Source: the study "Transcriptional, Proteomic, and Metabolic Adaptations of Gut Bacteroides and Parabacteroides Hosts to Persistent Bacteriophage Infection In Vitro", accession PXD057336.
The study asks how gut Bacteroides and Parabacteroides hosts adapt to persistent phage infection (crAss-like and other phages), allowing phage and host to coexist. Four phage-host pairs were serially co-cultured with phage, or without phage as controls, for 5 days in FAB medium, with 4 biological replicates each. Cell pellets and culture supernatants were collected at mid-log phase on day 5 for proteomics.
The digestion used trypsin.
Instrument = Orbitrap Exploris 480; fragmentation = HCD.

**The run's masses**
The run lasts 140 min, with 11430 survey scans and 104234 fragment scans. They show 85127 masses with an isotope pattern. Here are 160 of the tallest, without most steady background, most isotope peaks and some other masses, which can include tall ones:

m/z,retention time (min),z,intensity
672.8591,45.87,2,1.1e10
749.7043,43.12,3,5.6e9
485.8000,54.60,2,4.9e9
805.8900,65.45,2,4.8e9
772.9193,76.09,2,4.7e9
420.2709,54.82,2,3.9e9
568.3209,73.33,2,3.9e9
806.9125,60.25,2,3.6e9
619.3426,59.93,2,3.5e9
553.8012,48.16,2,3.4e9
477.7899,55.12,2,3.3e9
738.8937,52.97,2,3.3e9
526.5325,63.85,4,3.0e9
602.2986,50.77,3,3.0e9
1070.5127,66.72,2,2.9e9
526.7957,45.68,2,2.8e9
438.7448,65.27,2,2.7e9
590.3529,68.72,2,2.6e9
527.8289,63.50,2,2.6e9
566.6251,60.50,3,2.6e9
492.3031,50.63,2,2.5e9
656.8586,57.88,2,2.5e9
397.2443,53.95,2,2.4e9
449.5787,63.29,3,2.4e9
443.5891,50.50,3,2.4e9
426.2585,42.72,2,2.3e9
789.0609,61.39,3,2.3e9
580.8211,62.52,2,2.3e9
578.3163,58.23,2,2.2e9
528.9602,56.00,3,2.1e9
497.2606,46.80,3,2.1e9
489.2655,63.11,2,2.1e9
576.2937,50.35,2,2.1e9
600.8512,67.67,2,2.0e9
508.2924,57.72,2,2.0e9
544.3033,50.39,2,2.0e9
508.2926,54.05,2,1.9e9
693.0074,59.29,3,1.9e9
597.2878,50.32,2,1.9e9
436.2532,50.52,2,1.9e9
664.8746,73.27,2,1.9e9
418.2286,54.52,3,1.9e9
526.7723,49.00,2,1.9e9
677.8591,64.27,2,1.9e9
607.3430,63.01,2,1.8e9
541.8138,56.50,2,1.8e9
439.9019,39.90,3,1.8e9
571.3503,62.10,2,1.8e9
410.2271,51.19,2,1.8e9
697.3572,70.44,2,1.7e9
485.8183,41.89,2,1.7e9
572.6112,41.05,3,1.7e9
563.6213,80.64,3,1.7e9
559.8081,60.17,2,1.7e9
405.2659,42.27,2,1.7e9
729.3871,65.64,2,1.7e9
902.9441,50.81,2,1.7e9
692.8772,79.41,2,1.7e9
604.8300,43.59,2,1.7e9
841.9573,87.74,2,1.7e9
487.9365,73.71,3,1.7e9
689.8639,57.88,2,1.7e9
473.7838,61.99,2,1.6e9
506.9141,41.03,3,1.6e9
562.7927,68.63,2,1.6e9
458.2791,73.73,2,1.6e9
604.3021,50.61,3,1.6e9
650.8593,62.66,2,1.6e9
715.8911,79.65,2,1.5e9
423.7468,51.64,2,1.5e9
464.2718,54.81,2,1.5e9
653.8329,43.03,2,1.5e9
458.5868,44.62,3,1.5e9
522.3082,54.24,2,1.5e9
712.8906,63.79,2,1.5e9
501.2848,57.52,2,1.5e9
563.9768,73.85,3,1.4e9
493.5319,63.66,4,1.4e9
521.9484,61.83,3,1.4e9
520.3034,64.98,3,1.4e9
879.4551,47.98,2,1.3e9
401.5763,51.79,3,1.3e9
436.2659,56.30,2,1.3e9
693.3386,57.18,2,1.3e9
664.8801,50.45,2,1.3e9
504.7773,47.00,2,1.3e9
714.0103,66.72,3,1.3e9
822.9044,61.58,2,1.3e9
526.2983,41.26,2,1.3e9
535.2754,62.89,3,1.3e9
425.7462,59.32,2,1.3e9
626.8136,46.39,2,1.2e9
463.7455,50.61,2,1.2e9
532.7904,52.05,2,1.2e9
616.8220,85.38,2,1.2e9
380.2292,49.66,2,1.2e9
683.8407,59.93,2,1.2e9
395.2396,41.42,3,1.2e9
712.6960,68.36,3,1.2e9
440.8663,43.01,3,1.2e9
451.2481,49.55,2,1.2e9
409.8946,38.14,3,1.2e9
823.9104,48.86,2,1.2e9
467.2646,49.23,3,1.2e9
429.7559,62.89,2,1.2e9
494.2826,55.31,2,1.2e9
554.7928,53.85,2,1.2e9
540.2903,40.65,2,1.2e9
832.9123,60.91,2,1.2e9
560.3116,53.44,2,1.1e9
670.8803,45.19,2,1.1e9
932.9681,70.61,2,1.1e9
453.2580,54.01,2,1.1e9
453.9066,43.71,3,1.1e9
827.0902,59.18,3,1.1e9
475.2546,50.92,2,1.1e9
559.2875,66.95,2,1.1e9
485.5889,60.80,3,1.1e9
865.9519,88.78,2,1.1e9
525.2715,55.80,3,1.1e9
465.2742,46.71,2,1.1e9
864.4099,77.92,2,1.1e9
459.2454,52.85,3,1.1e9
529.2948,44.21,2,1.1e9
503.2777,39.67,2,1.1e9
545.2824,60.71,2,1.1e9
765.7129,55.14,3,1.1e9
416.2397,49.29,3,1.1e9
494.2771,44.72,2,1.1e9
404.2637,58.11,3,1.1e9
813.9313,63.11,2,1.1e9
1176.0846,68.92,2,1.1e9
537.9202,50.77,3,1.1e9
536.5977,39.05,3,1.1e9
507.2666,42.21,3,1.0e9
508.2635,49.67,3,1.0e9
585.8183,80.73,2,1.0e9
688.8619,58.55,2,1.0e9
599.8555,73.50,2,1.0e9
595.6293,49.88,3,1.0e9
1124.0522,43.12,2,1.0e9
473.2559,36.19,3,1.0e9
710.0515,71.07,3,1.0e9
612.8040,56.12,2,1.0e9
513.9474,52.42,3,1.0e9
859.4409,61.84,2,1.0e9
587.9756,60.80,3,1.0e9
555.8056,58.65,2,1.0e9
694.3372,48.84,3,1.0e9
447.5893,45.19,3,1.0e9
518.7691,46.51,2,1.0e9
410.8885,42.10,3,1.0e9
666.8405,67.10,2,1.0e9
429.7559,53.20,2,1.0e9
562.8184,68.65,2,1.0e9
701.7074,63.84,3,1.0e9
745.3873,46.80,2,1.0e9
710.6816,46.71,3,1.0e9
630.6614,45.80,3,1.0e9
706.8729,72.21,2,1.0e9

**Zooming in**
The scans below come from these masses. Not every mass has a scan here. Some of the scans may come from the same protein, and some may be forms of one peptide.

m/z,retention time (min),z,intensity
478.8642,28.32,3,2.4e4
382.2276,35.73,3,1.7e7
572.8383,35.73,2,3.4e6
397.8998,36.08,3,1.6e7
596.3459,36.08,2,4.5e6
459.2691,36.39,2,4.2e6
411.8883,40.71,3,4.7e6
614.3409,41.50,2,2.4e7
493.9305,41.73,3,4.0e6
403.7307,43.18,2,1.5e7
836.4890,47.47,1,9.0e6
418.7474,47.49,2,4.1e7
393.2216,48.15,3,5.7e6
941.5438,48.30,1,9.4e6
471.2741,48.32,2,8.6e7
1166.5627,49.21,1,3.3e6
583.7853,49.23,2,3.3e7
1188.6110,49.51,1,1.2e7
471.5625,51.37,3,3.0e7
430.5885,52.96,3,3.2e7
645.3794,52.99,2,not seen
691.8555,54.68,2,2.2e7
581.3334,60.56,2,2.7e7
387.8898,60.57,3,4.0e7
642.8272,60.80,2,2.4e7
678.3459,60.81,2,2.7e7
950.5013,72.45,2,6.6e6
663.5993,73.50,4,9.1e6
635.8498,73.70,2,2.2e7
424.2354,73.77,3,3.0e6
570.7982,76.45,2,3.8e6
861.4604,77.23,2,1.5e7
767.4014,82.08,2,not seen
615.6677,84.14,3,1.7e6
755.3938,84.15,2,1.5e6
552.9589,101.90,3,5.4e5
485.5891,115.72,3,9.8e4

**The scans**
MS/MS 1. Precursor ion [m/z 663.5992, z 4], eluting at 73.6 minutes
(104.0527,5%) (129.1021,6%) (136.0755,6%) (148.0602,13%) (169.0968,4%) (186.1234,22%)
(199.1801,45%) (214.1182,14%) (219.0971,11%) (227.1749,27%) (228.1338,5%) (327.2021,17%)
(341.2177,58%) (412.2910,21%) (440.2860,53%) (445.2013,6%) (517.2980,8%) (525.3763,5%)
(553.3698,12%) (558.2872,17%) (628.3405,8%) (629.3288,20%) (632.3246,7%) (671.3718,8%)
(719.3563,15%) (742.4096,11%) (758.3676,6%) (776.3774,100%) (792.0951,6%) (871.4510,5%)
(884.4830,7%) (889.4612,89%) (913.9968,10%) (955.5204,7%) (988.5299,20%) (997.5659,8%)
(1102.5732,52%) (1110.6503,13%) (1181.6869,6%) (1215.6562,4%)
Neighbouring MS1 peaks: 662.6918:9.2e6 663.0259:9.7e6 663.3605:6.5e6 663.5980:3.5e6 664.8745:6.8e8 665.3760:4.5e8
Fragment matches: 104.0527 [Imm-M], 889.4612 [b16^2+], 913.9968 [y19^2+]
Peptide: MEQLSVHPASFIRPSPSAGSLGGVAR (confidence 0.60)
Protein: Methylmalonyl Co-A mutase-associated GTPase MeaB (meaB, A0A4Q5HDL9, Bacteroides intestinalis), if the peptide is right

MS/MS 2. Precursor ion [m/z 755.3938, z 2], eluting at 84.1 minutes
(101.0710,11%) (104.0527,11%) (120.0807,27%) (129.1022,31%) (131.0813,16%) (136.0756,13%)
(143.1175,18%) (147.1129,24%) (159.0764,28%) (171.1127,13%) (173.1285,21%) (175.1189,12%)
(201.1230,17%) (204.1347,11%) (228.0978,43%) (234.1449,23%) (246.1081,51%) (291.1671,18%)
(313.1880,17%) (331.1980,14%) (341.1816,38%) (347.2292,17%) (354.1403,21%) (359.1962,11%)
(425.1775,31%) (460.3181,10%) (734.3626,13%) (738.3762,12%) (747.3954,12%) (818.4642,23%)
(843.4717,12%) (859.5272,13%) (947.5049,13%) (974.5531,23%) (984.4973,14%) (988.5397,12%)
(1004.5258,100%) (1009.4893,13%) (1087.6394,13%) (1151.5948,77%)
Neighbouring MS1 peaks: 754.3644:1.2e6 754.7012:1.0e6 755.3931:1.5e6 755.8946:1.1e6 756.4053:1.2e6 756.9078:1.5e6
Fragment matches: 101.0710 [Imm-Q], 120.0807 [Imm-F], 129.1022 [y1-H2O], 131.0813 [a2], 147.1129 [y1], 159.0764 [b2], 173.1285 [internal SL-CO], 201.1230 [internal SL], 228.0978 [b3-H2O], 234.1449 [y2], 246.1081 [b3], 331.1980 [a4], 341.1816 [b4-H2O], 347.2292 [y3], 359.1962 [b4], 460.3181 [y4], 818.4642 [y7], 947.5049 [y8], 1004.5258 [y9], 1151.5948 [y10]
Peptide: SASLFGETEQILSK (confidence 0.99)
Protein: histidine kinase (DWX27_19815, A0A3E4KX40, Bacteroides intestinalis)

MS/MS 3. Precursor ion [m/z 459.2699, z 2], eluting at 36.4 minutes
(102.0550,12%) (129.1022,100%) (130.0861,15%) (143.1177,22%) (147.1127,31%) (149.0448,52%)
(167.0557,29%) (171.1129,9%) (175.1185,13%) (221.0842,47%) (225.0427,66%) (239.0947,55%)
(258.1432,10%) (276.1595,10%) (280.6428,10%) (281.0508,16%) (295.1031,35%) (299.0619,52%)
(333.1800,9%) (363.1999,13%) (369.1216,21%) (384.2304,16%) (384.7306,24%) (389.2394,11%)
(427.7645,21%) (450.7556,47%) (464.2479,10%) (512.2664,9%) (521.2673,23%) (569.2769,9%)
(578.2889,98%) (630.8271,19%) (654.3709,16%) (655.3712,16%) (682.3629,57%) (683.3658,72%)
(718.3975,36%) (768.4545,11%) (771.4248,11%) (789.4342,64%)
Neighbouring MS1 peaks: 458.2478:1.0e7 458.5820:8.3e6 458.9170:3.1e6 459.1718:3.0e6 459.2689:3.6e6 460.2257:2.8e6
Fragment matches: 102.0550 [Imm-E], 129.1022 [y1-H2O], 130.0861 [y1-NH3], 147.1127 [y1], 258.1432 [y2-H2O], 389.2394 [y3], 450.7556 [p-NH3^2+], 512.2664 [b5-NH3], 718.3975 [y6], 771.4248 [b7], 789.4342 [y7]
Peptide: KASLEIEK (confidence 0.75); else KASLELEK (confidence 0.25)
These differ only by I and L, which have the same mass.
Protein: Histone H1 (DWX27_04085, A0A3E4KZL1, Bacteroides intestinalis)
Probable co-eluting peptide: IGRGPGSGLGGTSTR [z=3] - 171.1129 [b2], 175.1185 [y1], 363.1999 [y3], 464.2479 [y4], 521.2673 [y5], 578.2889 [y6], 682.3629 [b8]

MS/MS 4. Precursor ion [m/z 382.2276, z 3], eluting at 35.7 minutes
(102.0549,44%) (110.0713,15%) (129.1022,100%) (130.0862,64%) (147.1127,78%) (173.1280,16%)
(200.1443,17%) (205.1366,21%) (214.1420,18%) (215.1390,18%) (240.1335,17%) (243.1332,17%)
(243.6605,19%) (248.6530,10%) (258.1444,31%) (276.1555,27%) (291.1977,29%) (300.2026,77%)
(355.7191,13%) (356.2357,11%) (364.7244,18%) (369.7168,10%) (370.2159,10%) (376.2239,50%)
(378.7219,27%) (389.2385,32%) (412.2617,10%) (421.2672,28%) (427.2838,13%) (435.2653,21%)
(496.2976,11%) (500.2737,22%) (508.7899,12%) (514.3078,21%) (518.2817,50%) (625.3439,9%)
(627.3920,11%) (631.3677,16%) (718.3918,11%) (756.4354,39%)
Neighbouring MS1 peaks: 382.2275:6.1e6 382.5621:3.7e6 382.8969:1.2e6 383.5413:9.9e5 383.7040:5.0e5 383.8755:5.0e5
Fragment matches: 102.0549 [Imm-E], 129.1022 [y1-H2O], 130.0862 [y1-NH3], 147.1127 [y1], 205.1366 [b4-H2O^2+], 214.1420 [b4^2+], 215.1390 [internal LE-CO], 243.1332 [internal LE], 248.6530 [b5-H2O^2+], 258.1444 [y2-H2O], 276.1555 [y2], 356.2357 [b3], 369.7168 [b7-H2O^2+], 376.2239 [p-H2O^3+], 378.7219 [b7^2+], 389.2385 [y3], 435.2653 [b8^2+], 496.2976 [b5-H2O], 500.2737 [y4-H2O], 514.3078 [b5], 518.2817 [y4], 627.3920 [b6], 631.3677 [y5], 718.3918 [y6], 756.4354 [b7]
Peptide: ARKASLEIEK (confidence 0.75); else ARKASLELEK (confidence 0.25)
These differ only by I and L, which have the same mass.
Protein: Histone H1 (DWX27_04085, A0A3E4KZL1, Bacteroides intestinalis)

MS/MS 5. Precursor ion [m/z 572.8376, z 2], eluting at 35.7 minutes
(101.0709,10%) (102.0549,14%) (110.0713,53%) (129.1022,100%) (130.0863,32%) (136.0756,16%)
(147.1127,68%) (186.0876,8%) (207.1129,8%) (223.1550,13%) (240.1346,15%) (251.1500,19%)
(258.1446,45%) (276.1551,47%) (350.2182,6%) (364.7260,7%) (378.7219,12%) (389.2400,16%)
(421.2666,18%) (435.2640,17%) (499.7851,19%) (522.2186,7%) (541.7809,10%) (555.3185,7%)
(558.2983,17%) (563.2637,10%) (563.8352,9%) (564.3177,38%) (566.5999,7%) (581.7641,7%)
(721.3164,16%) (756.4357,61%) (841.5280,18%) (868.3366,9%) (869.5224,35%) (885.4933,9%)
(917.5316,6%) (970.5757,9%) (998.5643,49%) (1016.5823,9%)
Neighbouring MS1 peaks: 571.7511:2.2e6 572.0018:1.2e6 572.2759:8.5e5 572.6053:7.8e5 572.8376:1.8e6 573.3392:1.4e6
Fragment matches: 102.0549 [Imm-E], 129.1022 [y1-H2O], 130.0863 [y1-NH3], 147.1127 [y1], 258.1446 [y2-H2O], 276.1551 [y2], 378.7219 [b7^2+], 389.2400 [y3], 435.2640 [b8^2+], 499.7851 [b9^2+], 563.8352 [p-H2O^2+], 756.4357 [b7], 841.5280 [a8], 869.5224 [b8], 917.5316 [y8], 998.5643 [b9]
Peptide: ARKASLEIEK (confidence 0.65); else ARKASLELEK (confidence 0.20)
These differ only by I and L, which have the same mass.
Protein: Histone H1 (DWX27_04085, A0A3E4KZL1, Bacteroides intestinalis)

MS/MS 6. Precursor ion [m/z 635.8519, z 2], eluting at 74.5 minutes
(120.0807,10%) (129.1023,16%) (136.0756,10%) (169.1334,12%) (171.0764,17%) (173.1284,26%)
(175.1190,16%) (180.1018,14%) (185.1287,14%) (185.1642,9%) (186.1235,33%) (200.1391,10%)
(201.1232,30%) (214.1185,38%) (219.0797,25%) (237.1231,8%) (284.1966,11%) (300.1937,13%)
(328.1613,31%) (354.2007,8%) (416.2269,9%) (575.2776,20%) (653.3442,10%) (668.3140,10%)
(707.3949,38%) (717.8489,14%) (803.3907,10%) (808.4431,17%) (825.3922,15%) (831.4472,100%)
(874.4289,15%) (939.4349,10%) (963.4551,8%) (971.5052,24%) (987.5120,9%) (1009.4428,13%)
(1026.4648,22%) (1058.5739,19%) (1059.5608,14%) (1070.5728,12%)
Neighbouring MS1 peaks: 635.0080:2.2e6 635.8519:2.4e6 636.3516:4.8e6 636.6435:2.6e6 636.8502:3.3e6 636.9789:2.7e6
Fragment matches: 175.1190 [y1], 185.1287 [b2], 284.1966 [b3], 575.2776 [y5], 803.3907 [y7], 874.4289 [y8], 987.5120 [y9]
Peptide: LAVLAIDPSSER (confidence 0.90)
Protein: Methylmalonyl Co-A mutase-associated GTPase MeaB (meaB, A0A4Q5HDL9, Bacteroides intestinalis)
Probable co-eluting peptide: DMSNGDMFLSR [z=2] - 653.3442 [y5], 825.3922 [y7], 939.4349 [y8], 1026.4648 [y9]

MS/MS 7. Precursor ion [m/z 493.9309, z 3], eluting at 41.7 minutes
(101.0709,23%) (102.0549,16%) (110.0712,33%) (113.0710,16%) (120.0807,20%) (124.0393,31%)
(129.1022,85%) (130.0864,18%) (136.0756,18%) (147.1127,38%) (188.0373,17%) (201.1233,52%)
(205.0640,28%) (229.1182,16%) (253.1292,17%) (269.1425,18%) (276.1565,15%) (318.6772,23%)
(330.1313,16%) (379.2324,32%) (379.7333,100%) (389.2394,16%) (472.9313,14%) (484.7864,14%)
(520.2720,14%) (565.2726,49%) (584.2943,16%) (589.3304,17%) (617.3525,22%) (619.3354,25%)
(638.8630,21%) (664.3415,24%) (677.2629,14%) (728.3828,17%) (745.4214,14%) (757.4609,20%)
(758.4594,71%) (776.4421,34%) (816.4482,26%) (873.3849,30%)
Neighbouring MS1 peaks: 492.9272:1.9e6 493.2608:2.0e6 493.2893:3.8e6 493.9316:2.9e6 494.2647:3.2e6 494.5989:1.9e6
Fragment matches: 101.0709 [Imm-Q], 102.0549 [Imm-E], 110.0712 [Imm-H], 129.1022 [y1-H2O], 130.0864 [y1-NH3], 147.1127 [y1], 201.1233 [a2], 229.1182 [b2], 276.1565 [y2], 389.2394 [y3], 565.2726 [b5], 617.3525 [y5], 664.3415 [b6], 728.3828 [y6-NH3], 816.4482 [y7]
Peptide: VEHQAVAQEVIEK (confidence 0.99)
Protein: Methylmalonyl Co-A mutase-associated GTPase MeaB (meaB, A0A4Q5HDL9, Bacteroides intestinalis)

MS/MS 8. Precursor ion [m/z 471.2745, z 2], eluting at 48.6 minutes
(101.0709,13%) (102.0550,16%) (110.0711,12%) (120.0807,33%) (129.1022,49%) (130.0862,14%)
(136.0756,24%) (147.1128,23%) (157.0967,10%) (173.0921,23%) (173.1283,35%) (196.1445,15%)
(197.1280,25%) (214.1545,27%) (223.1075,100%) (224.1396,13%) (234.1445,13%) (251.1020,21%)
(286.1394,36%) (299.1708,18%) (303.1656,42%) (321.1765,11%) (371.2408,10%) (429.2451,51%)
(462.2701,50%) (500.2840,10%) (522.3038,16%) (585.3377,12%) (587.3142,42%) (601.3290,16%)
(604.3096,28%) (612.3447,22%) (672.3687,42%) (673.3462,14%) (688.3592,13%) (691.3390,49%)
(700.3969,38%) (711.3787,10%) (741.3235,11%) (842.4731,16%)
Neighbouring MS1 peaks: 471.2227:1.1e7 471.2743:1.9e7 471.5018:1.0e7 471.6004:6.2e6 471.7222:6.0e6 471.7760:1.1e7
Fragment matches: 129.1022 [a2], 130.0862 [y1-NH3], 147.1128 [y1], 157.0967 [b2], 429.2451 [y5], 462.2701 [p-H2O^2+], 585.3377 [y7], 672.3687 [y8], 842.4731 [y10]
Peptide: VGISGVPGAGK (confidence 0.99)
Protein: Methylmalonyl Co-A mutase-associated GTPase MeaB (meaB, A0A4Q5HDL9, Bacteroides intestinalis)
Probable co-eluting peptide: IIRDNLSTEVPR [z=3] - 371.2408 [y3], 500.2840 [y4], 601.3290 [y5], 612.3447 [b5], 688.3592 [y6]

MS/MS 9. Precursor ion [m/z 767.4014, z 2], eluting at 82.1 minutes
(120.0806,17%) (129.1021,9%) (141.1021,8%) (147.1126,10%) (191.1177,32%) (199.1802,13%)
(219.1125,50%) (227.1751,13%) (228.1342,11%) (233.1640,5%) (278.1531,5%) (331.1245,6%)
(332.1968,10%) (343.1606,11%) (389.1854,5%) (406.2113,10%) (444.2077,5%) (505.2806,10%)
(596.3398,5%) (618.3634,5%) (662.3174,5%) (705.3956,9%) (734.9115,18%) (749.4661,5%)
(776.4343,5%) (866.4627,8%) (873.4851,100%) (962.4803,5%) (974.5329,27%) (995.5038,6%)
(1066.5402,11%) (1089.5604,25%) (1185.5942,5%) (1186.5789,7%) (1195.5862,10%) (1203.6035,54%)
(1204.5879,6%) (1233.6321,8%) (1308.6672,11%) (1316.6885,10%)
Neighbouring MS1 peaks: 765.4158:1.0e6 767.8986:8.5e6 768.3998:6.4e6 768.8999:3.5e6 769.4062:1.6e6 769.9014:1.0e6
Fragment matches: nothing assigned
Peptide: unassigned
Part of the spectrum fits: AFINDTPASLVQMK [z=2] - 147.1126 [y1], 219.1125 [b2], 278.1531 [y2], 332.1968 [b3], 406.2113 [y3], 505.2806 [y4], 618.3634 [y5], 662.3174 [b6], 705.3956 [y6], 776.4343 [y7], 873.4851 [y8], 974.5329 [y9], 1089.5604 [y10], 1203.6035 [y11], 1316.6885 [y12]

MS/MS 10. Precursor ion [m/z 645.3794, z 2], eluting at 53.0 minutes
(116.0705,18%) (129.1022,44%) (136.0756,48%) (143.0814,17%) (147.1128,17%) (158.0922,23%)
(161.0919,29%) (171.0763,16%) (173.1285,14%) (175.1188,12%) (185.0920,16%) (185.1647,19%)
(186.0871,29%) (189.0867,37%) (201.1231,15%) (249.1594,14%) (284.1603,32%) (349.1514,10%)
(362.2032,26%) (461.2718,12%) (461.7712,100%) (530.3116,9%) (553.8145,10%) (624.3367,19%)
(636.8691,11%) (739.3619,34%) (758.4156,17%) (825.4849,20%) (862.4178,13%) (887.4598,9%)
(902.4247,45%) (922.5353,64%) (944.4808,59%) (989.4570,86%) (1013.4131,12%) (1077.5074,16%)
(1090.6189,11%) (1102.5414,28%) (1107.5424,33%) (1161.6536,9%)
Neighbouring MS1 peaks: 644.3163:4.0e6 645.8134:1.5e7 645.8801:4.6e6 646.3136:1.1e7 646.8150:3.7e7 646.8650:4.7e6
Fragment matches: 129.1022 [y1-H2O], 147.1128 [y1], 636.8691 [p-NH3^2+], 1090.6189 [y9], 1161.6536 [y10]
Peptide: KASLEIEKLMK (confidence 0.65); else KASLELEKLMK (confidence 0.20)
These differ only by I and L, which have the same mass.
Protein: Histone H1 (DWX27_04085, A0A3E4KZL1, Bacteroides intestinalis)
Probable co-eluting peptide: STLSYDYVNTK [z=2] - 189.0867 [b2], 362.2032 [y3], 461.2718 [y4], 624.3367 [y5], 739.3619 [y6], 902.4247 [y7], 989.4570 [y8], 1102.5414 [y9]

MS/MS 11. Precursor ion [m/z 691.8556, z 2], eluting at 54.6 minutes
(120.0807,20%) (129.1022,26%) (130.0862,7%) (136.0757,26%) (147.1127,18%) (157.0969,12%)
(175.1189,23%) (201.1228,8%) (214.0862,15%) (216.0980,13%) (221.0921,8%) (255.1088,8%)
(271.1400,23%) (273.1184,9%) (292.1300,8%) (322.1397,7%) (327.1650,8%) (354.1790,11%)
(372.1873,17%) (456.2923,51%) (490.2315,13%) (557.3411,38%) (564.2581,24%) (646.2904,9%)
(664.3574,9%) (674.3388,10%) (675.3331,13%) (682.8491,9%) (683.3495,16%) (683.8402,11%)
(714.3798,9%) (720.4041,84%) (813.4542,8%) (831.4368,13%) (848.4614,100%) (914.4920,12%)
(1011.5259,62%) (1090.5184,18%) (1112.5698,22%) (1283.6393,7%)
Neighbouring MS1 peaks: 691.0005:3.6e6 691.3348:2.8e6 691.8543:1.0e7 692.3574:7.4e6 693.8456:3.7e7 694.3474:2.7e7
Fragment matches: 129.1022 [a2], 136.0757 [Imm-Y], 157.0969 [b2], 175.1189 [y1], 216.0980 [internal NT], 255.1088 [internal GNT-H2O], 271.1400 [b3], 273.1184 [internal GNT], 292.1300 [internal YQ], 354.1790 [b4-H2O], 372.1873 [b4], 456.2923 [y4], 490.2315 [internal QYTP], 557.3411 [y5], 682.8491 [p-H2O^2+], 683.3495 [p-NH3^2+], 720.4041 [y6], 831.4368 [y7-NH3], 848.4614 [y7], 1011.5259 [y8], 1112.5698 [y9], 1283.6393 [y11]
Peptide: VGNTYQYTPAIR (confidence 0.99)
Protein: BlaI/MecI/CopY family transcriptional regulator (DW712_20525, A0A412XYV4, Bacteroides intestinalis)

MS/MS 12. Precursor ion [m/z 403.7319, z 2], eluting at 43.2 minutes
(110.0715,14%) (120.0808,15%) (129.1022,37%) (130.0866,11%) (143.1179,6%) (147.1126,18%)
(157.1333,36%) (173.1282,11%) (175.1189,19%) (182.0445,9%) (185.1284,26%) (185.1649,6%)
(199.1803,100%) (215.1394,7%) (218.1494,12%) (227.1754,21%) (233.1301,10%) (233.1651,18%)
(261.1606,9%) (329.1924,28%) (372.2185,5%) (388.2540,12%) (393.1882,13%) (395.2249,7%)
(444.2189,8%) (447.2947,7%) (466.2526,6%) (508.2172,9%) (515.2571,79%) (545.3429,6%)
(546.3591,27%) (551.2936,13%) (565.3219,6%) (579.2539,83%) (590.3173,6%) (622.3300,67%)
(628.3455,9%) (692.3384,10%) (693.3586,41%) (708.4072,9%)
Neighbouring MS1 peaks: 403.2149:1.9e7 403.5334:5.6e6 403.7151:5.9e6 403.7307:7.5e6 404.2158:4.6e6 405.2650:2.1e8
Fragment matches: 120.0808 [Imm-F], 157.1333 [a2], 175.1189 [y1], 185.1284 [b2], 551.2936 [y4], 622.3300 [y5]
Peptide: LAATQFR (confidence 0.90)
Protein: Methylmalonyl Co-A mutase-associated GTPase MeaB (meaB, A0A4Q5HDL9, Bacteroides intestinalis)

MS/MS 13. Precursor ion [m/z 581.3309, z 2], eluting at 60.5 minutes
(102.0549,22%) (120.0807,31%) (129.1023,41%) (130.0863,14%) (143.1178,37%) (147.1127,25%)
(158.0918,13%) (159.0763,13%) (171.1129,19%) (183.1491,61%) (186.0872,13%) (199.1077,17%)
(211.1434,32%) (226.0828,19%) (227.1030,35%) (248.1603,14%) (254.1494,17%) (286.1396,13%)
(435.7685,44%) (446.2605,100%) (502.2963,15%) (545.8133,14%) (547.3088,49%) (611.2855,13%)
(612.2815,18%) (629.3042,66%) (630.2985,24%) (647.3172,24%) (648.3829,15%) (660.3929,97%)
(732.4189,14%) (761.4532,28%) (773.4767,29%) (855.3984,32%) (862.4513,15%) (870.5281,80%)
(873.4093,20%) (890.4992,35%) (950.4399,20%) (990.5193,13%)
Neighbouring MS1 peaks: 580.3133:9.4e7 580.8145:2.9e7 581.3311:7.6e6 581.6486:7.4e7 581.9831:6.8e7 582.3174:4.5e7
Fragment matches: 102.0549 [Imm-E], 129.1023 [y1-H2O], 130.0863 [y1-NH3], 147.1127 [y1], 159.0763 [b2], 254.1494 [b3-H2O], 502.2963 [y8^2+], 545.8133 [y9^2+], 761.4532 [y6], 890.4992 [y7]
Peptide: ASLEIEKLMK (confidence 0.65); else ASLELEKLMK (confidence 0.20)
These differ only by I and L, which have the same mass.
Protein: Histone H1 (DWX27_04085, A0A3E4KZL1, Bacteroides intestinalis)

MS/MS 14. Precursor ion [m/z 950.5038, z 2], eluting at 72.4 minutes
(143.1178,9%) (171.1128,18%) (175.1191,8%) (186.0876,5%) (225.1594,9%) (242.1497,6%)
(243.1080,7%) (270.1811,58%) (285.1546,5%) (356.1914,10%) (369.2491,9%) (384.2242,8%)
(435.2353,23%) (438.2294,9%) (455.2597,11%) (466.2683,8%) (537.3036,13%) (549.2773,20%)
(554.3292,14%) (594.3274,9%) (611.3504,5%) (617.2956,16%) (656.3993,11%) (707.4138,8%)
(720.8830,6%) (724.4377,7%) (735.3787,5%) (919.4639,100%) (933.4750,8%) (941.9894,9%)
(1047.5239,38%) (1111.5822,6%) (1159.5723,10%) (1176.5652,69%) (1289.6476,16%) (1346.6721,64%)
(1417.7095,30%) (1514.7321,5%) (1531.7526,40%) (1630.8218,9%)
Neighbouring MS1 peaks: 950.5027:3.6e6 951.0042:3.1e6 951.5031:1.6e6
Fragment matches: 143.1178 [a2], 171.1128 [b2], 175.1191 [y1], 186.0876 [internal NA], 242.1497 [internal AGI], 243.1080 [internal NAG], 270.1811 [b3], 285.1546 [internal VNA], 356.1914 [internal NAGI], 369.2491 [b4], 384.2242 [internal VVNA], 435.2353 [y3], 466.2683 [b5-NH3], 537.3036 [b6-NH3], 549.2773 [y4], 554.3292 [b6], 594.3274 [b7-NH3], 611.3504 [b7], 707.4138 [b8-NH3], 724.4377 [b8], 735.3787 [y6], 919.4639 [y8], 941.9894 [p-NH3^2+], 1047.5239 [y9], 1176.5652 [y10], 1289.6476 [y11], 1346.6721 [y12], 1417.7095 [y13], 1514.7321 [y14-NH3], 1531.7526 [y14], 1630.8218 [y15]
Peptide: GLVVNAGIEQPSSVNPYR (confidence 0.99)
Protein: Methylmalonyl Co-A mutase-associated GTPase MeaB (meaB, A0A4Q5HDL9, Bacteroides intestinalis)

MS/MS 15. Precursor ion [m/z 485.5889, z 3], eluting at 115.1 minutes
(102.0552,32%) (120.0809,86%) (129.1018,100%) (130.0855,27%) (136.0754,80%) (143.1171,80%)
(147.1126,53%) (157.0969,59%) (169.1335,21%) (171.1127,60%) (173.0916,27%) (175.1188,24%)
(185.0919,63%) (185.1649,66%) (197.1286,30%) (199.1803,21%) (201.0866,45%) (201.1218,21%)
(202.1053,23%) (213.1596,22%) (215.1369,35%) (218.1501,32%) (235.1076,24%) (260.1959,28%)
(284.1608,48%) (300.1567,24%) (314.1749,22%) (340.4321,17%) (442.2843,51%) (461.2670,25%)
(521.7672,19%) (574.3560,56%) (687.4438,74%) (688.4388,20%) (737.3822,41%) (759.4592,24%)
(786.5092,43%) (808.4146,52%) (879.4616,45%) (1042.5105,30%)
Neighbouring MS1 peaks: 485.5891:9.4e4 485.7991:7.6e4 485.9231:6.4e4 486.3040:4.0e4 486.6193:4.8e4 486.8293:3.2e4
Fragment matches: 102.0552 [Imm-E], 120.0809 [Imm-F], 129.1018 [y1-H2O], 130.0855 [y1-NH3], 136.0754 [Imm-Y], 143.1171 [a2], 147.1126 [y1], 171.1127 [b2], 173.0916 [internal AE-CO], 201.0866 [internal AE], 201.1218 [y2-NH3], 218.1501 [y2], 235.1076 [internal YA], 300.1567 [b3], 461.2670 [y4], 521.7672 [y9^2+], 737.3822 [y6], 808.4146 [y7], 879.4616 [y8], 1042.5105 [y9]
Peptide: VAELYAAFEKDAK (confidence 0.99)
Protein: Histone H1 (DWX27_04085, A0A3E4KZL1, Bacteroides intestinalis)
Probable co-eluting peptide: SPVILQVSK [z=2] - 185.0919 [b2], 284.1608 [b3], 574.3560 [y5], 687.4438 [y6], 786.5092 [y7]

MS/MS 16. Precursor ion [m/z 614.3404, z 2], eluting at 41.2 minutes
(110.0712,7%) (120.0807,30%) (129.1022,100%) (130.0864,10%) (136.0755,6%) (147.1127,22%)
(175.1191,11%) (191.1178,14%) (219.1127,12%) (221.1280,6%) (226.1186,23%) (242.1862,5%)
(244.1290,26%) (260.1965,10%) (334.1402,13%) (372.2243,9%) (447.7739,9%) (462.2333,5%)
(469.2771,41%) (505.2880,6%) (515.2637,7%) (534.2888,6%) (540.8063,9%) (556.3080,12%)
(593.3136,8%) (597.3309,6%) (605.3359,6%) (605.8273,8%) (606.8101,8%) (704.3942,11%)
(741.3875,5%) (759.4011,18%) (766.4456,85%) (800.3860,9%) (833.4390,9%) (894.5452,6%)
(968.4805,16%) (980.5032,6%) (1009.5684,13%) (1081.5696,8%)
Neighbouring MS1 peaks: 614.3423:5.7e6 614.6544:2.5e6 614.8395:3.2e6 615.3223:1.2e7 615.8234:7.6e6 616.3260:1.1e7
Fragment matches: nothing assigned
Peptide: none found

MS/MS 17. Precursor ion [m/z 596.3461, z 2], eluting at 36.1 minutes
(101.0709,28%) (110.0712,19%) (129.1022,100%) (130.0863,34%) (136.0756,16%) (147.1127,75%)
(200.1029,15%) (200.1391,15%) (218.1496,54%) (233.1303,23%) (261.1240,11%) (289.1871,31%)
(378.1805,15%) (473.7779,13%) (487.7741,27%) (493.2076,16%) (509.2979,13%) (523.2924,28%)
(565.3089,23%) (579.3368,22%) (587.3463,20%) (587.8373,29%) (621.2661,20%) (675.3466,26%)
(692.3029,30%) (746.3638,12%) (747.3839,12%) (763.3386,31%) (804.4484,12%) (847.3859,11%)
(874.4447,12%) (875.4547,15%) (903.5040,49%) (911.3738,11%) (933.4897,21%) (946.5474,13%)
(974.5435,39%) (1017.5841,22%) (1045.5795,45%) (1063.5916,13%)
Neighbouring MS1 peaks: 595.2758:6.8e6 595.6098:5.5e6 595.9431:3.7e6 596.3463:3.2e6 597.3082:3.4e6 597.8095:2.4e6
Fragment matches: 129.1022 [y1-H2O], 130.0863 [y1-NH3], 147.1127 [y1], 200.1391 [y2-H2O], 218.1496 [y2], 289.1871 [y3], 487.7741 [b9^2+], 523.2924 [b10^2+], 587.3463 [p-H2O^2+], 587.8373 [p-NH3^2+], 903.5040 [b8], 946.5474 [a9], 974.5435 [b9], 1017.5841 [a10], 1045.5795 [b10]
Peptide: AFRKASLEAAK (confidence 0.90)
Protein: Histone H1 (DWX27_04085, A0A3E4KZL1, Bacteroides intestinalis)
Probable co-eluting peptide: KNTPYAAQM[Oxidation]AAQDC[Carbamidomethyl]AK [z=3] - 378.1805 [y3], 493.2076 [y4], 621.2661 [y5], 675.3466 [b6], 692.3029 [y6], 763.3386 [y7], 874.4447 [b8]

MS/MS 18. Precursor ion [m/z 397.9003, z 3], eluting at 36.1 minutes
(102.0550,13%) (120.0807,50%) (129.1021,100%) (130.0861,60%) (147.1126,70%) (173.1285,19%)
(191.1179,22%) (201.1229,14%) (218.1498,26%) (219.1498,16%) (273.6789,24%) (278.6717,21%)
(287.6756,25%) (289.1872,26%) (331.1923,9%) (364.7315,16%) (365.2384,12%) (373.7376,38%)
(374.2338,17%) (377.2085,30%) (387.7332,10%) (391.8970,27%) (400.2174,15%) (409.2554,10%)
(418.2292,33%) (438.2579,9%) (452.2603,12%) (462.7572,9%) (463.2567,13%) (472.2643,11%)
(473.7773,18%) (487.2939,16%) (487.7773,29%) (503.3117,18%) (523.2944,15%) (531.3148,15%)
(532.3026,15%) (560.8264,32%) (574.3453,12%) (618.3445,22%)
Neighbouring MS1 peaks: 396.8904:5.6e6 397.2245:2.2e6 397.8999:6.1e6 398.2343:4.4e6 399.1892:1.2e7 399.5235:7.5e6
Same neutral mass as scan 17, at another charge and at about the same time. Recurring here: scan 17's b9^2+, b10^2+, y1, y2 and y3.
Fragment matches: 102.0550 [Imm-E], 120.0807 [Imm-F], 129.1021 [y1-H2O], 130.0861 [y1-NH3], 147.1126 [y1], 191.1179 [a2], 201.1229 [y2-NH3], 218.1498 [y2], 278.6717 [b5-H2O^2+], 287.6756 [b5^2+], 289.1872 [y3], 331.1923 [b6^2+], 387.7332 [b7^2+], 391.8970 [p-H2O^3+], 400.2174 [y4-H2O], 418.2292 [y4], 452.2603 [b8^2+], 487.2939 [y9^2+], 487.7773 [b9^2+], 503.3117 [b4], 523.2944 [b10^2+], 531.3148 [y5], 560.8264 [y10^2+], 574.3453 [b5], 618.3445 [y6]
Peptide: AFRKASLEAAK (confidence 0.99)
Protein: Histone H1 (DWX27_04085, A0A3E4KZL1, Bacteroides intestinalis)

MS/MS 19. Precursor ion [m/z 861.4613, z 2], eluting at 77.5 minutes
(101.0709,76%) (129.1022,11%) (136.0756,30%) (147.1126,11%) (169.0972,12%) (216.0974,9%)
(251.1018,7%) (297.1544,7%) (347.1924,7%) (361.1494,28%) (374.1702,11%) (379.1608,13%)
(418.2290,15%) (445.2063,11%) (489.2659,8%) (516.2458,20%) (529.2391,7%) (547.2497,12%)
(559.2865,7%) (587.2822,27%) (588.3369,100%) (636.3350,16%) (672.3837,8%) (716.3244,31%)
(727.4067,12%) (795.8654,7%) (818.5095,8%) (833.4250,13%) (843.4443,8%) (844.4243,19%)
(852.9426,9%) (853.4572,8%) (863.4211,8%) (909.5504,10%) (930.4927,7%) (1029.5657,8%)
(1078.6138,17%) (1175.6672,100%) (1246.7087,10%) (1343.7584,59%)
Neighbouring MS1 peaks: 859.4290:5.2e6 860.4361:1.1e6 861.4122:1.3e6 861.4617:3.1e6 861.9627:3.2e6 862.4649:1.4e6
Fragment matches: 101.0709 [Imm-Q], 129.1022 [y1-H2O], 136.0756 [Imm-Y], 147.1126 [y1], 169.0972 [internal PA], 216.0974 [internal SQ], 251.1018 [b2], 297.1544 [internal QPA], 361.1494 [b3-H2O], 379.1608 [b3], 529.2391 [b5-H2O], 547.2497 [b5], 588.3369 [y11^2+], 672.3837 [y13^2+], 727.4067 [y14-H2O^2+], 852.9426 [p-NH3^2+], 1078.6138 [y10], 1175.6672 [y11], 1246.7087 [y12], 1343.7584 [y13]
Peptide: YSQPAPPYTTVASIVK (confidence 0.90)
Protein: BlaI/MecI/CopY family transcriptional regulator (DW712_20525, A0A412XYV4, Bacteroides intestinalis)

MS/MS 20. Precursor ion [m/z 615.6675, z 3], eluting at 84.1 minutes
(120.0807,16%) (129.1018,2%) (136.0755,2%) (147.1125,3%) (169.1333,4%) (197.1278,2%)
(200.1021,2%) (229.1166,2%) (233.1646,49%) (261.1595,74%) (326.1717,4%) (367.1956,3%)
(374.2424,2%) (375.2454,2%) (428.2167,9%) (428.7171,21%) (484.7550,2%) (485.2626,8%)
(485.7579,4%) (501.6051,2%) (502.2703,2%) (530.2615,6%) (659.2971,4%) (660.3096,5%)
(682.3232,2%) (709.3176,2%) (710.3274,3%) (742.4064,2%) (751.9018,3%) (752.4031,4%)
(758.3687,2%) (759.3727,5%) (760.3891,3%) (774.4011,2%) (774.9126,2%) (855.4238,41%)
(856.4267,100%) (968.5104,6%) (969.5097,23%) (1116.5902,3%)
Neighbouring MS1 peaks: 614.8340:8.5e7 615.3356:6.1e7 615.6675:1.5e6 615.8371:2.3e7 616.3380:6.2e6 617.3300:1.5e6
Fragment matches: nothing assigned
Peptide: not identified
Part of the spectrum fits: LFIPVEYGYK [z=2] - 147.1125 [y1], 261.1595 [b2], 367.1956 [y3], 374.2424 [b3], 530.2615 [y4], 758.3687 [y6], 855.4238 [y7], 968.5104 [y8]

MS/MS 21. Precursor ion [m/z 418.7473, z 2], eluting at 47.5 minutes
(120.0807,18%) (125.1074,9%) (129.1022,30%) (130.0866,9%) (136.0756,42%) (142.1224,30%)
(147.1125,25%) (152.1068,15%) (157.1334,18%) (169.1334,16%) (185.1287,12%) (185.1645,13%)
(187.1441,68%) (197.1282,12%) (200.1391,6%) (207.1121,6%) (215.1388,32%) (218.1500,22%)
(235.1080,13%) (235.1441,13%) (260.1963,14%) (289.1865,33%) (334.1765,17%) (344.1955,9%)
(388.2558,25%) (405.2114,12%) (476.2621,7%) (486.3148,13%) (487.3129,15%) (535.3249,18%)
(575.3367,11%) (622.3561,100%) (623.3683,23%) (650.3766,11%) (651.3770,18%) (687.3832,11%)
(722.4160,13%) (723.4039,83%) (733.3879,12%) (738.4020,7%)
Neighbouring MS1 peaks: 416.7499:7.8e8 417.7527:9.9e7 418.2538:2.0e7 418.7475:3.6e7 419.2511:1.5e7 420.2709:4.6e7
Fragment matches: 120.0807 [Imm-F], 129.1022 [y1-H2O], 130.0866 [y1-NH3], 147.1125 [y1], 187.1441 [a2], 197.1282 [b2-H2O], 200.1391 [y2-H2O], 207.1121 [internal SF-CO], 215.1388 [b2], 218.1500 [y2], 235.1080 [internal SF], 289.1865 [y3], 334.1765 [internal SFV], 388.2558 [y4], 405.2114 [internal SFVA], 535.3249 [y5], 622.3561 [y6], 723.4039 [y7]
Peptide: LTSFVAAK (confidence 0.99)
Protein: Methylmalonyl Co-A mutase-associated GTPase MeaB (meaB, A0A4Q5HDL9, Bacteroides intestinalis)

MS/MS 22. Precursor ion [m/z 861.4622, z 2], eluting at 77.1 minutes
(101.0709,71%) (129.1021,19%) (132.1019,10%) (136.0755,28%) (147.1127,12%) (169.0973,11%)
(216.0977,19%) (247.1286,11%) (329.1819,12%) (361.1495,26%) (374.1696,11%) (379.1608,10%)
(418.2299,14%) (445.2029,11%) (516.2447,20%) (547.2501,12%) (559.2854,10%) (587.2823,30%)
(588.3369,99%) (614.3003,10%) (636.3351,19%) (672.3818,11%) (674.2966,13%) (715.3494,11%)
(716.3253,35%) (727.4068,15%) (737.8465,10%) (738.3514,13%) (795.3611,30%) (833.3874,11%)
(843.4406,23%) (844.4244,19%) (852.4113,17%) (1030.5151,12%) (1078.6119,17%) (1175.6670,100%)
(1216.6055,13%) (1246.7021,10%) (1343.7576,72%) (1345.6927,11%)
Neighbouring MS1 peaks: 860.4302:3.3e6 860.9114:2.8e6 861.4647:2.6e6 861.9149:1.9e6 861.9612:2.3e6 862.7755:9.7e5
The same precursor as scan 19 and at about the same time. The peaks in common include that scan's b5, y1, y10, y11, y11^2+, y12, y13 and y13^2+.
Fragment matches: 101.0709 [Imm-Q], 129.1021 [y1-H2O], 136.0755 [Imm-Y], 147.1127 [y1], 169.0973 [internal PA], 216.0977 [internal SQ], 361.1495 [b3-H2O], 379.1608 [b3], 547.2501 [b5], 588.3369 [y11^2+], 672.3818 [y13^2+], 727.4068 [y14-H2O^2+], 1078.6119 [y10], 1175.6670 [y11], 1246.7021 [y12], 1343.7576 [y13]
Peptide: YSQPAPPYTTVASIVK (confidence 0.90)
Protein: BlaI/MecI/CopY family transcriptional regulator (DW712_20525, A0A412XYV4, Bacteroides intestinalis)

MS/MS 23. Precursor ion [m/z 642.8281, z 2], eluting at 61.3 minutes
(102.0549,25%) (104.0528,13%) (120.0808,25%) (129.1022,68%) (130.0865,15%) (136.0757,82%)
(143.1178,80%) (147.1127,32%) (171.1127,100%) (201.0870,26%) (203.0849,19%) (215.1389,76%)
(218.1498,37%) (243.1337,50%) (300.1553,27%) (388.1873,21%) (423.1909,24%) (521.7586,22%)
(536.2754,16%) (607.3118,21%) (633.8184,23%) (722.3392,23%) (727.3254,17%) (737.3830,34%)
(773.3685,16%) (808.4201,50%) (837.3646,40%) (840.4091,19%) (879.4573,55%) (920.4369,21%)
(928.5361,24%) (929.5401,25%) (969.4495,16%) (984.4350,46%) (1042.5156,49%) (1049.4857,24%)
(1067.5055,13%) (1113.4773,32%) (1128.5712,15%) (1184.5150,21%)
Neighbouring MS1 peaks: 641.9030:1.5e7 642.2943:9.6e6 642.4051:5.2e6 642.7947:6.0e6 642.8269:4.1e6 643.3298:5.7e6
Compared with scan 15, this peptide measures about 170.10 Da lighter. Recurring here: that scan's y1, y2, y6, y7, y8, y9 and y9^2+.
Fragment matches: 102.0549 [a1], 120.0808 [Imm-F], 129.1022 [y1-H2O], 130.0865 [y1-NH3], 136.0757 [Imm-Y], 147.1127 [y1], 215.1389 [a2], 218.1498 [y2], 243.1337 [b2], 388.1873 [b3-H2O], 521.7586 [y9^2+], 633.8184 [p-H2O^2+], 737.3830 [y6], 808.4201 [y7], 879.4573 [y8], 1042.5156 [y9], 1049.4857 [b9-H2O], 1067.5055 [b9]
Peptide: ELYAAFEKDAK (confidence 0.99)
Protein: Histone H1 (DWX27_04085, A0A3E4KZL1, Bacteroides intestinalis)

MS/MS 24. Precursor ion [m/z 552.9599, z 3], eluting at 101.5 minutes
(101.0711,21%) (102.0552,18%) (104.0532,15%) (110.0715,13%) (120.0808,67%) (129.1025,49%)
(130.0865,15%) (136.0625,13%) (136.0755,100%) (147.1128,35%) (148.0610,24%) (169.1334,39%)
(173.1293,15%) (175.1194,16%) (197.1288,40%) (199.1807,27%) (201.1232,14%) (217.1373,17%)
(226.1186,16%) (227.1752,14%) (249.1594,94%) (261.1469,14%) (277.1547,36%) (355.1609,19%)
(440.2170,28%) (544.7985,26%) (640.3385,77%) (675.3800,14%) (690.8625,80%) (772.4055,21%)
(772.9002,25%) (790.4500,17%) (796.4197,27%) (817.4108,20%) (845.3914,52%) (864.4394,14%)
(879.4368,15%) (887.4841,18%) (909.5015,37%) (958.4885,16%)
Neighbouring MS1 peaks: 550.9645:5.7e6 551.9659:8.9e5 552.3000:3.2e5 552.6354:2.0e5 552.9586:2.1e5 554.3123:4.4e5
Fragment matches: nothing assigned
Peptide: none found

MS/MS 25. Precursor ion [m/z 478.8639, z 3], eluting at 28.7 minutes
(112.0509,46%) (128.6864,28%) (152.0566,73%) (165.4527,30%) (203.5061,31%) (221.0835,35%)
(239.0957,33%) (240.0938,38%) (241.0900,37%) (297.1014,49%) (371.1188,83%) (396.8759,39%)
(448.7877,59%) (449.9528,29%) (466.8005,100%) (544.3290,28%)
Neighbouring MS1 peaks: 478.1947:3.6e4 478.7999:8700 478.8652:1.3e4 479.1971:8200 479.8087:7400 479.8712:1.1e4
Fragment matches: nothing assigned
Peptide: not identified

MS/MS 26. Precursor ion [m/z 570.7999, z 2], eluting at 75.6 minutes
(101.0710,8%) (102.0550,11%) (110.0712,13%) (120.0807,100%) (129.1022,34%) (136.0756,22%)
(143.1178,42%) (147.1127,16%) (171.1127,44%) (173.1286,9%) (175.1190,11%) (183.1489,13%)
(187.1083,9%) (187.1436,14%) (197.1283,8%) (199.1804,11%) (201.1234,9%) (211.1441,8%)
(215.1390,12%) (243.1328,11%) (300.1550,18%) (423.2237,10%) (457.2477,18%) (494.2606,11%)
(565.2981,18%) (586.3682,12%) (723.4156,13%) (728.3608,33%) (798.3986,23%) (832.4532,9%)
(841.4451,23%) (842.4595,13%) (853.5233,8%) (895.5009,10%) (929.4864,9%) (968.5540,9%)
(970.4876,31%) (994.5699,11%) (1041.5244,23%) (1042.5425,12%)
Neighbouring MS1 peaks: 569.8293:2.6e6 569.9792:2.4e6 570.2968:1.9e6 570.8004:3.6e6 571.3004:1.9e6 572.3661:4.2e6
Compared with scan 15, the neutral mass is about 314.16 Da lighter. Shared peaks include that scan's b2, b3 and y1. Moved by the same mass: scan 15's y6 to 423.2237 (y3 here), y7 to 494.2606 (y4 here), y8 to 565.2981 (y5 here), y9 to 728.3608 (y6 here).
Fragment matches: 102.0550 [Imm-E], 120.0807 [Imm-F], 129.1022 [y1-H2O], 136.0756 [Imm-Y], 143.1178 [a2], 147.1127 [y1], 171.1127 [b2], 215.1390 [internal EL-CO], 243.1328 [internal EL], 300.1550 [b3], 423.2237 [y3], 494.2606 [y4], 565.2981 [y5], 728.3608 [y6], 841.4451 [y7], 970.4876 [y8], 1041.5244 [y9]
Peptide: VAELYAAFEK (confidence 0.99)
Protein: Histone H1 (DWX27_04085, A0A3E4KZL1, Bacteroides intestinalis)

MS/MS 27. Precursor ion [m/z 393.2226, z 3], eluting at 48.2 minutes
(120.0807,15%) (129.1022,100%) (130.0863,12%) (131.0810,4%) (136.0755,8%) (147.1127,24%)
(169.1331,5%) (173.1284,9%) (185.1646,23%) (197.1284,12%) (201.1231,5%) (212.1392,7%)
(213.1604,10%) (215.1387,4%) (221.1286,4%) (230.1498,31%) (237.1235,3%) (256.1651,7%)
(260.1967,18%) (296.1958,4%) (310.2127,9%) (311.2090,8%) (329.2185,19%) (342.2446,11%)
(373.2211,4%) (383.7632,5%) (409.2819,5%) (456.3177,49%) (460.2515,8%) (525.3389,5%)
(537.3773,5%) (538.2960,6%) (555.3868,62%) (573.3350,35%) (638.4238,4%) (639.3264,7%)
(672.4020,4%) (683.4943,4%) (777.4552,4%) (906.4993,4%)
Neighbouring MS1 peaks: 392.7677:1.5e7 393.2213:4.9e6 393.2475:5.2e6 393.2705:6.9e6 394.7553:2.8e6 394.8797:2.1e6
Fragment matches: 129.1022 [y1-H2O], 130.0863 [y1-NH3], 131.0810 [a2], 147.1127 [y1], 230.1498 [y2-CH4SO], 777.4552 [y6], 906.4993 [y7]
Peptide: ASLEIEKLM[Oxidation]K (confidence 0.65); else ASLELEKLM[Oxidation]K (confidence 0.20)
These differ only by I and L, which have the same mass.
Protein: Histone H1 (DWX27_04085, A0A3E4KZL1, Bacteroides intestinalis)

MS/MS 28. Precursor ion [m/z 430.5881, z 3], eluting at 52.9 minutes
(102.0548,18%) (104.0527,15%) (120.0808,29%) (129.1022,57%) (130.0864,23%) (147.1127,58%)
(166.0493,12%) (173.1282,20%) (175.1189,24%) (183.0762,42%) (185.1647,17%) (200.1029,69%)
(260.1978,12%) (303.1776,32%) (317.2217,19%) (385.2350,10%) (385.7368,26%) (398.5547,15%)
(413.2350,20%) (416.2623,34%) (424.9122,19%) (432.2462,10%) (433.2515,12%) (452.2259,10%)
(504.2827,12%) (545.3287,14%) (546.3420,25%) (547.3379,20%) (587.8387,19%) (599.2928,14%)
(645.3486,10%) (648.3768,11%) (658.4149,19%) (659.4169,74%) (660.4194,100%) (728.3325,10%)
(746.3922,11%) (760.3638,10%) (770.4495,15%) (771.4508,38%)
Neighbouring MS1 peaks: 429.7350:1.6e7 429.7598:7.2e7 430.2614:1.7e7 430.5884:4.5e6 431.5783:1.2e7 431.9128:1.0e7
Fragment matches: 102.0548 [Imm-E], 104.0527 [Imm-M], 129.1022 [y1-H2O], 130.0864 [y1-NH3], 147.1127 [y1], 424.9122 [p-NH3^3+], 648.3768 [y5]
Peptide: KASLEIEKLMK (confidence 0.45); else KASLELEKLMK (confidence 0.15); else TVYGATLGGPIIK (confidence 0.05)
Protein: Histone H1 (DWX27_04085, A0A3E4KZL1, Bacteroides intestinalis), if the peptide is right

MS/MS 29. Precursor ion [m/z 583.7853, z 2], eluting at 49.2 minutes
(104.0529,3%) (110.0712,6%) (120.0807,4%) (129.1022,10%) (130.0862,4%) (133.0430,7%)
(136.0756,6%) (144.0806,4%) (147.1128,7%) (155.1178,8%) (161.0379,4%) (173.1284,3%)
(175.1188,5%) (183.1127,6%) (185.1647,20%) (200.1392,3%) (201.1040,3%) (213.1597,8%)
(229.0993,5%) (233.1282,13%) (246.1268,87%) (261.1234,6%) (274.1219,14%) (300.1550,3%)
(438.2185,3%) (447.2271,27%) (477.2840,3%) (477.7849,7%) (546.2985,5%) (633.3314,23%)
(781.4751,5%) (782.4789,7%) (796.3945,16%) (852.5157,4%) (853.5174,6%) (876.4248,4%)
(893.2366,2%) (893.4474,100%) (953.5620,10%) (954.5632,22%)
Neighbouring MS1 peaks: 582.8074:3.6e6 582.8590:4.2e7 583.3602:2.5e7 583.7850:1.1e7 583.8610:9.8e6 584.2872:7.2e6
Fragment matches: 133.0430 [a1], 136.0756 [Imm-Y], 175.1188 [y1], 233.1282 [internal PY-CO], 246.1268 [a2], 261.1234 [internal PY], 274.1219 [b2], 438.2185 [y8-H2O^2+], 447.2271 [y8^2+], 546.2985 [y5], 633.3314 [y6], 796.3945 [y7], 876.4248 [y8-NH3], 893.4474 [y8]
Peptide: C[Carbamidomethyl]LPYSGNSIR (confidence 0.99)
Protein: Methylmalonyl Co-A mutase-associated GTPase MeaB (meaB, A0A4Q5HDL9, Bacteroides intestinalis)

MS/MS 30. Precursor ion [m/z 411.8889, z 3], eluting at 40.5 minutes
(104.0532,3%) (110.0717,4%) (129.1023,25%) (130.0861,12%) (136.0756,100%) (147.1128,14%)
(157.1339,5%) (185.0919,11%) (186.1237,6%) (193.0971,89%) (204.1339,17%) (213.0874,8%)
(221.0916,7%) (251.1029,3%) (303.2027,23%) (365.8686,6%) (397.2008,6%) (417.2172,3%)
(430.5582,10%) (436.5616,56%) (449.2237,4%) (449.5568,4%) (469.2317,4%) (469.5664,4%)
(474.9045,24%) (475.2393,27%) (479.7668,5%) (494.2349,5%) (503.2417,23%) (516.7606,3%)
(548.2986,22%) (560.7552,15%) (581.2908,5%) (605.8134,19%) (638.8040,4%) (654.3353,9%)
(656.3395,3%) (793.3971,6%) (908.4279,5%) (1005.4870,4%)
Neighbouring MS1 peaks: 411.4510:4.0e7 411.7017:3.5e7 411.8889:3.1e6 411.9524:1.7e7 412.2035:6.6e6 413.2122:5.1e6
Fragment matches: nothing assigned
Peptide: unknown

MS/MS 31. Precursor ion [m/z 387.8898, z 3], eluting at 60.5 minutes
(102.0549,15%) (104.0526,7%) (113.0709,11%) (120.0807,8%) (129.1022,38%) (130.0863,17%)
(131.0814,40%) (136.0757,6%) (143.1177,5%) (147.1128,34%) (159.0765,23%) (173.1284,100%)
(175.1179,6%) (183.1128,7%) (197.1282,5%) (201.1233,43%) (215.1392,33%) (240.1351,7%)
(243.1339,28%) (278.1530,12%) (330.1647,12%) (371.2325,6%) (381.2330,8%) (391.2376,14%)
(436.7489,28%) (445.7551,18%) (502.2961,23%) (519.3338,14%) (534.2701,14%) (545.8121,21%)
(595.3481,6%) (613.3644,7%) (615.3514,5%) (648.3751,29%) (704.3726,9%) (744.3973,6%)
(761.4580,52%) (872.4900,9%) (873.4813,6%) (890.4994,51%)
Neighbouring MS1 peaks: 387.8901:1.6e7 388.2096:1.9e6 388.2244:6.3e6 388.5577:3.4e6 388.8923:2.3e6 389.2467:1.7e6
Fragment matches: 102.0549 [Imm-E], 104.0526 [Imm-M], 129.1022 [y1-H2O], 130.0863 [y1-NH3], 131.0814 [a2], 147.1128 [y1], 159.0765 [b2], 173.1284 [internal SL-CO], 183.1128 [internal SL-H2O], 201.1233 [internal SL], 215.1392 [internal LE-CO], 243.1339 [internal LE], 278.1530 [y2], 330.1647 [internal SLE], 381.2330 [y6^2+], 391.2376 [y3], 436.7489 [y7-H2O^2+], 445.7551 [y7^2+], 502.2961 [y8^2+], 519.3338 [y4], 545.8121 [y9^2+], 648.3751 [y5], 761.4580 [y6], 872.4900 [y7-H2O], 873.4813 [y7-NH3], 890.4994 [y7]
Peptide: ASLEIEKLMK (confidence 0.75); else ASLELEKLMK (confidence 0.25)
These differ only by I and L, which have the same mass.
Protein: Histone H1 (DWX27_04085, A0A3E4KZL1, Bacteroides intestinalis)

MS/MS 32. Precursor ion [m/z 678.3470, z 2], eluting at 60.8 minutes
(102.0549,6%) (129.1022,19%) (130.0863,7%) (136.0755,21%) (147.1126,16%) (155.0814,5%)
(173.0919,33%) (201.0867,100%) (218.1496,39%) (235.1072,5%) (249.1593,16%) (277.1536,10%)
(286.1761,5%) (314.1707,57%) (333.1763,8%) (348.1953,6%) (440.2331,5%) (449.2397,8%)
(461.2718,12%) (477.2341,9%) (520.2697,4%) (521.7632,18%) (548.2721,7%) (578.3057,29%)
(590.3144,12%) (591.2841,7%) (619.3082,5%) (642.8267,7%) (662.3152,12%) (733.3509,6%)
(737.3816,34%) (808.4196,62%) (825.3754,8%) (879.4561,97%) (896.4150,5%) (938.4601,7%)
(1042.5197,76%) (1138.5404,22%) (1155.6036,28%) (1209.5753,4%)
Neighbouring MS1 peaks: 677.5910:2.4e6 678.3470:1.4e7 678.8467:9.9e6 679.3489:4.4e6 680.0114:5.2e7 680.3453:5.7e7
Compared with scan 23, the neutral mass is about 71.04 Da heavier. The two peak together, so the shorter may have broken off the longer in the ion source. Shared peaks include scan 23's y1, y2, y6, y7, y8, y9 and y9^2+. Moved by the same mass: scan 23's b2 to 314.1707 (b3 here), b9 to 1138.5404 (b10 here).
Fragment matches: 102.0549 [Imm-E], 129.1022 [y1-H2O], 130.0863 [y1-NH3], 136.0755 [Imm-Y], 147.1126 [y1], 173.0919 [a2], 201.0867 [b2], 218.1496 [y2], 235.1072 [internal YA], 249.1593 [internal LY-CO], 277.1536 [internal LY], 286.1761 [a3], 314.1707 [b3], 333.1763 [y3], 440.2331 [y8^2+], 449.2397 [a4], 461.2718 [y4], 477.2341 [b4], 521.7632 [y9^2+], 548.2721 [b5], 578.3057 [y10^2+], 590.3144 [y5], 619.3082 [b6], 642.8267 [y11^2+], 737.3816 [y6], 808.4196 [y7], 879.4561 [y8], 1042.5197 [y9], 1138.5404 [b10], 1155.6036 [y10], 1209.5753 [b11]
Peptide: AELYAAFEKDAK (confidence 0.99)
Protein: Histone H1 (DWX27_04085, A0A3E4KZL1, Bacteroides intestinalis)

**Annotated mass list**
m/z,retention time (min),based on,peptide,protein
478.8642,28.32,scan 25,not assigned,-
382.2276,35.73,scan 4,ARKASLEIEK (I or L uncertain),Histone H1 (A0A3E4KZL1)
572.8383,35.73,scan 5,ARKASLEIEK (I or L uncertain),Histone H1 (A0A3E4KZL1)
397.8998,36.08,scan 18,AFRKASLEAAK,Histone H1 (A0A3E4KZL1)
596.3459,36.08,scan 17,AFRKASLEAAK,Histone H1 (A0A3E4KZL1)
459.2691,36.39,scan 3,KASLEIEK (I or L uncertain),Histone H1 (A0A3E4KZL1)
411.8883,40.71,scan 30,not assigned,-
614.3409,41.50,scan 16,not assigned,-
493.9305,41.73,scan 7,VEHQAVAQEVIEK,meaB
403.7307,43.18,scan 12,LAATQFR,meaB
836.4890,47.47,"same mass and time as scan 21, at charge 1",LTSFVAAK,meaB
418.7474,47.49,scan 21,LTSFVAAK,meaB
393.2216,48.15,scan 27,ASLEIEKLM[Oxidation]K (I or L uncertain),Histone H1 (A0A3E4KZL1)
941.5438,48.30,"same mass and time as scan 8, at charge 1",VGISGVPGAGK,meaB
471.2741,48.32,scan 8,VGISGVPGAGK,meaB
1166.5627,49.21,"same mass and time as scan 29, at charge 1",C[Carbamidomethyl]LPYSGNSIR,meaB
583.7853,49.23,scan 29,C[Carbamidomethyl]LPYSGNSIR,meaB
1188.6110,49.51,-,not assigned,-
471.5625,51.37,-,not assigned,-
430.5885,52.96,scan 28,KASLEIEKLMK (only a guess),"Histone H1 (A0A3E4KZL1), if the peptide is right"
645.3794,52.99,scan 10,KASLEIEKLMK (I or L uncertain),Histone H1 (A0A3E4KZL1)
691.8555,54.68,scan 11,VGNTYQYTPAIR,BlaI/MecI/CopY family transcriptional regulator (A0A412XYV4)
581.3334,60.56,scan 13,ASLEIEKLMK (I or L uncertain),Histone H1 (A0A3E4KZL1)
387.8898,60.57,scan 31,ASLEIEKLMK (I or L uncertain),Histone H1 (A0A3E4KZL1)
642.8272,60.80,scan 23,ELYAAFEKDAK,Histone H1 (A0A3E4KZL1)
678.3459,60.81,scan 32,AELYAAFEKDAK,Histone H1 (A0A3E4KZL1)
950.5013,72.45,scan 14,GLVVNAGIEQPSSVNPYR,meaB
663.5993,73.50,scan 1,MEQLSVHPASFIRPSPSAGSLGGVAR (uncertain),"meaB, if the peptide is right"
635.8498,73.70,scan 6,LAVLAIDPSSER,meaB
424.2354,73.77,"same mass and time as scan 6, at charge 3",LAVLAIDPSSER,meaB
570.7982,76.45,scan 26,VAELYAAFEK,Histone H1 (A0A3E4KZL1)
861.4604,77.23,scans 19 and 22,YSQPAPPYTTVASIVK,BlaI/MecI/CopY family transcriptional regulator (A0A412XYV4)
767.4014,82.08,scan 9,not assigned,-
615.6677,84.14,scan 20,not assigned,-
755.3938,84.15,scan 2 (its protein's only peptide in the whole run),SASLFGETEQILSK,histidine kinase (A0A3E4KX40) (rests on one peptide)
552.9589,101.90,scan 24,not assigned,-
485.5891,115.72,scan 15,VAELYAAFEKDAK,Histone H1 (A0A3E4KZL1)

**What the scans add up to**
- Scans 3, 4, 5, 10, 13, 15, 17, 18, 23, 26, 27, 31 and 32: 9 peptides of Histone H1 (DWX27_04085, A0A3E4KZL1, Bacteroides intestinalis). These scans cover residues 8-20 and 34-57 of its 57 residues. Scan 28 may belong here too.
- Scans 6, 7, 8, 12, 14, 21 and 29: 7 peptides of Methylmalonyl Co-A mutase-associated GTPase MeaB (meaB, A0A4Q5HDL9, Bacteroides intestinalis). These scans cover residues 12-29, 67-100, 119-130, 246-252 and 346-353 of its 366 residues. Scan 1 may belong here too.
- Scans 11, 19 and 22: 2 peptides of BlaI/MecI/CopY family transcriptional regulator (DW712_20525, A0A412XYV4, Bacteroides intestinalis). These scans cover residues 30-45 and 58-69 of its 120 residues.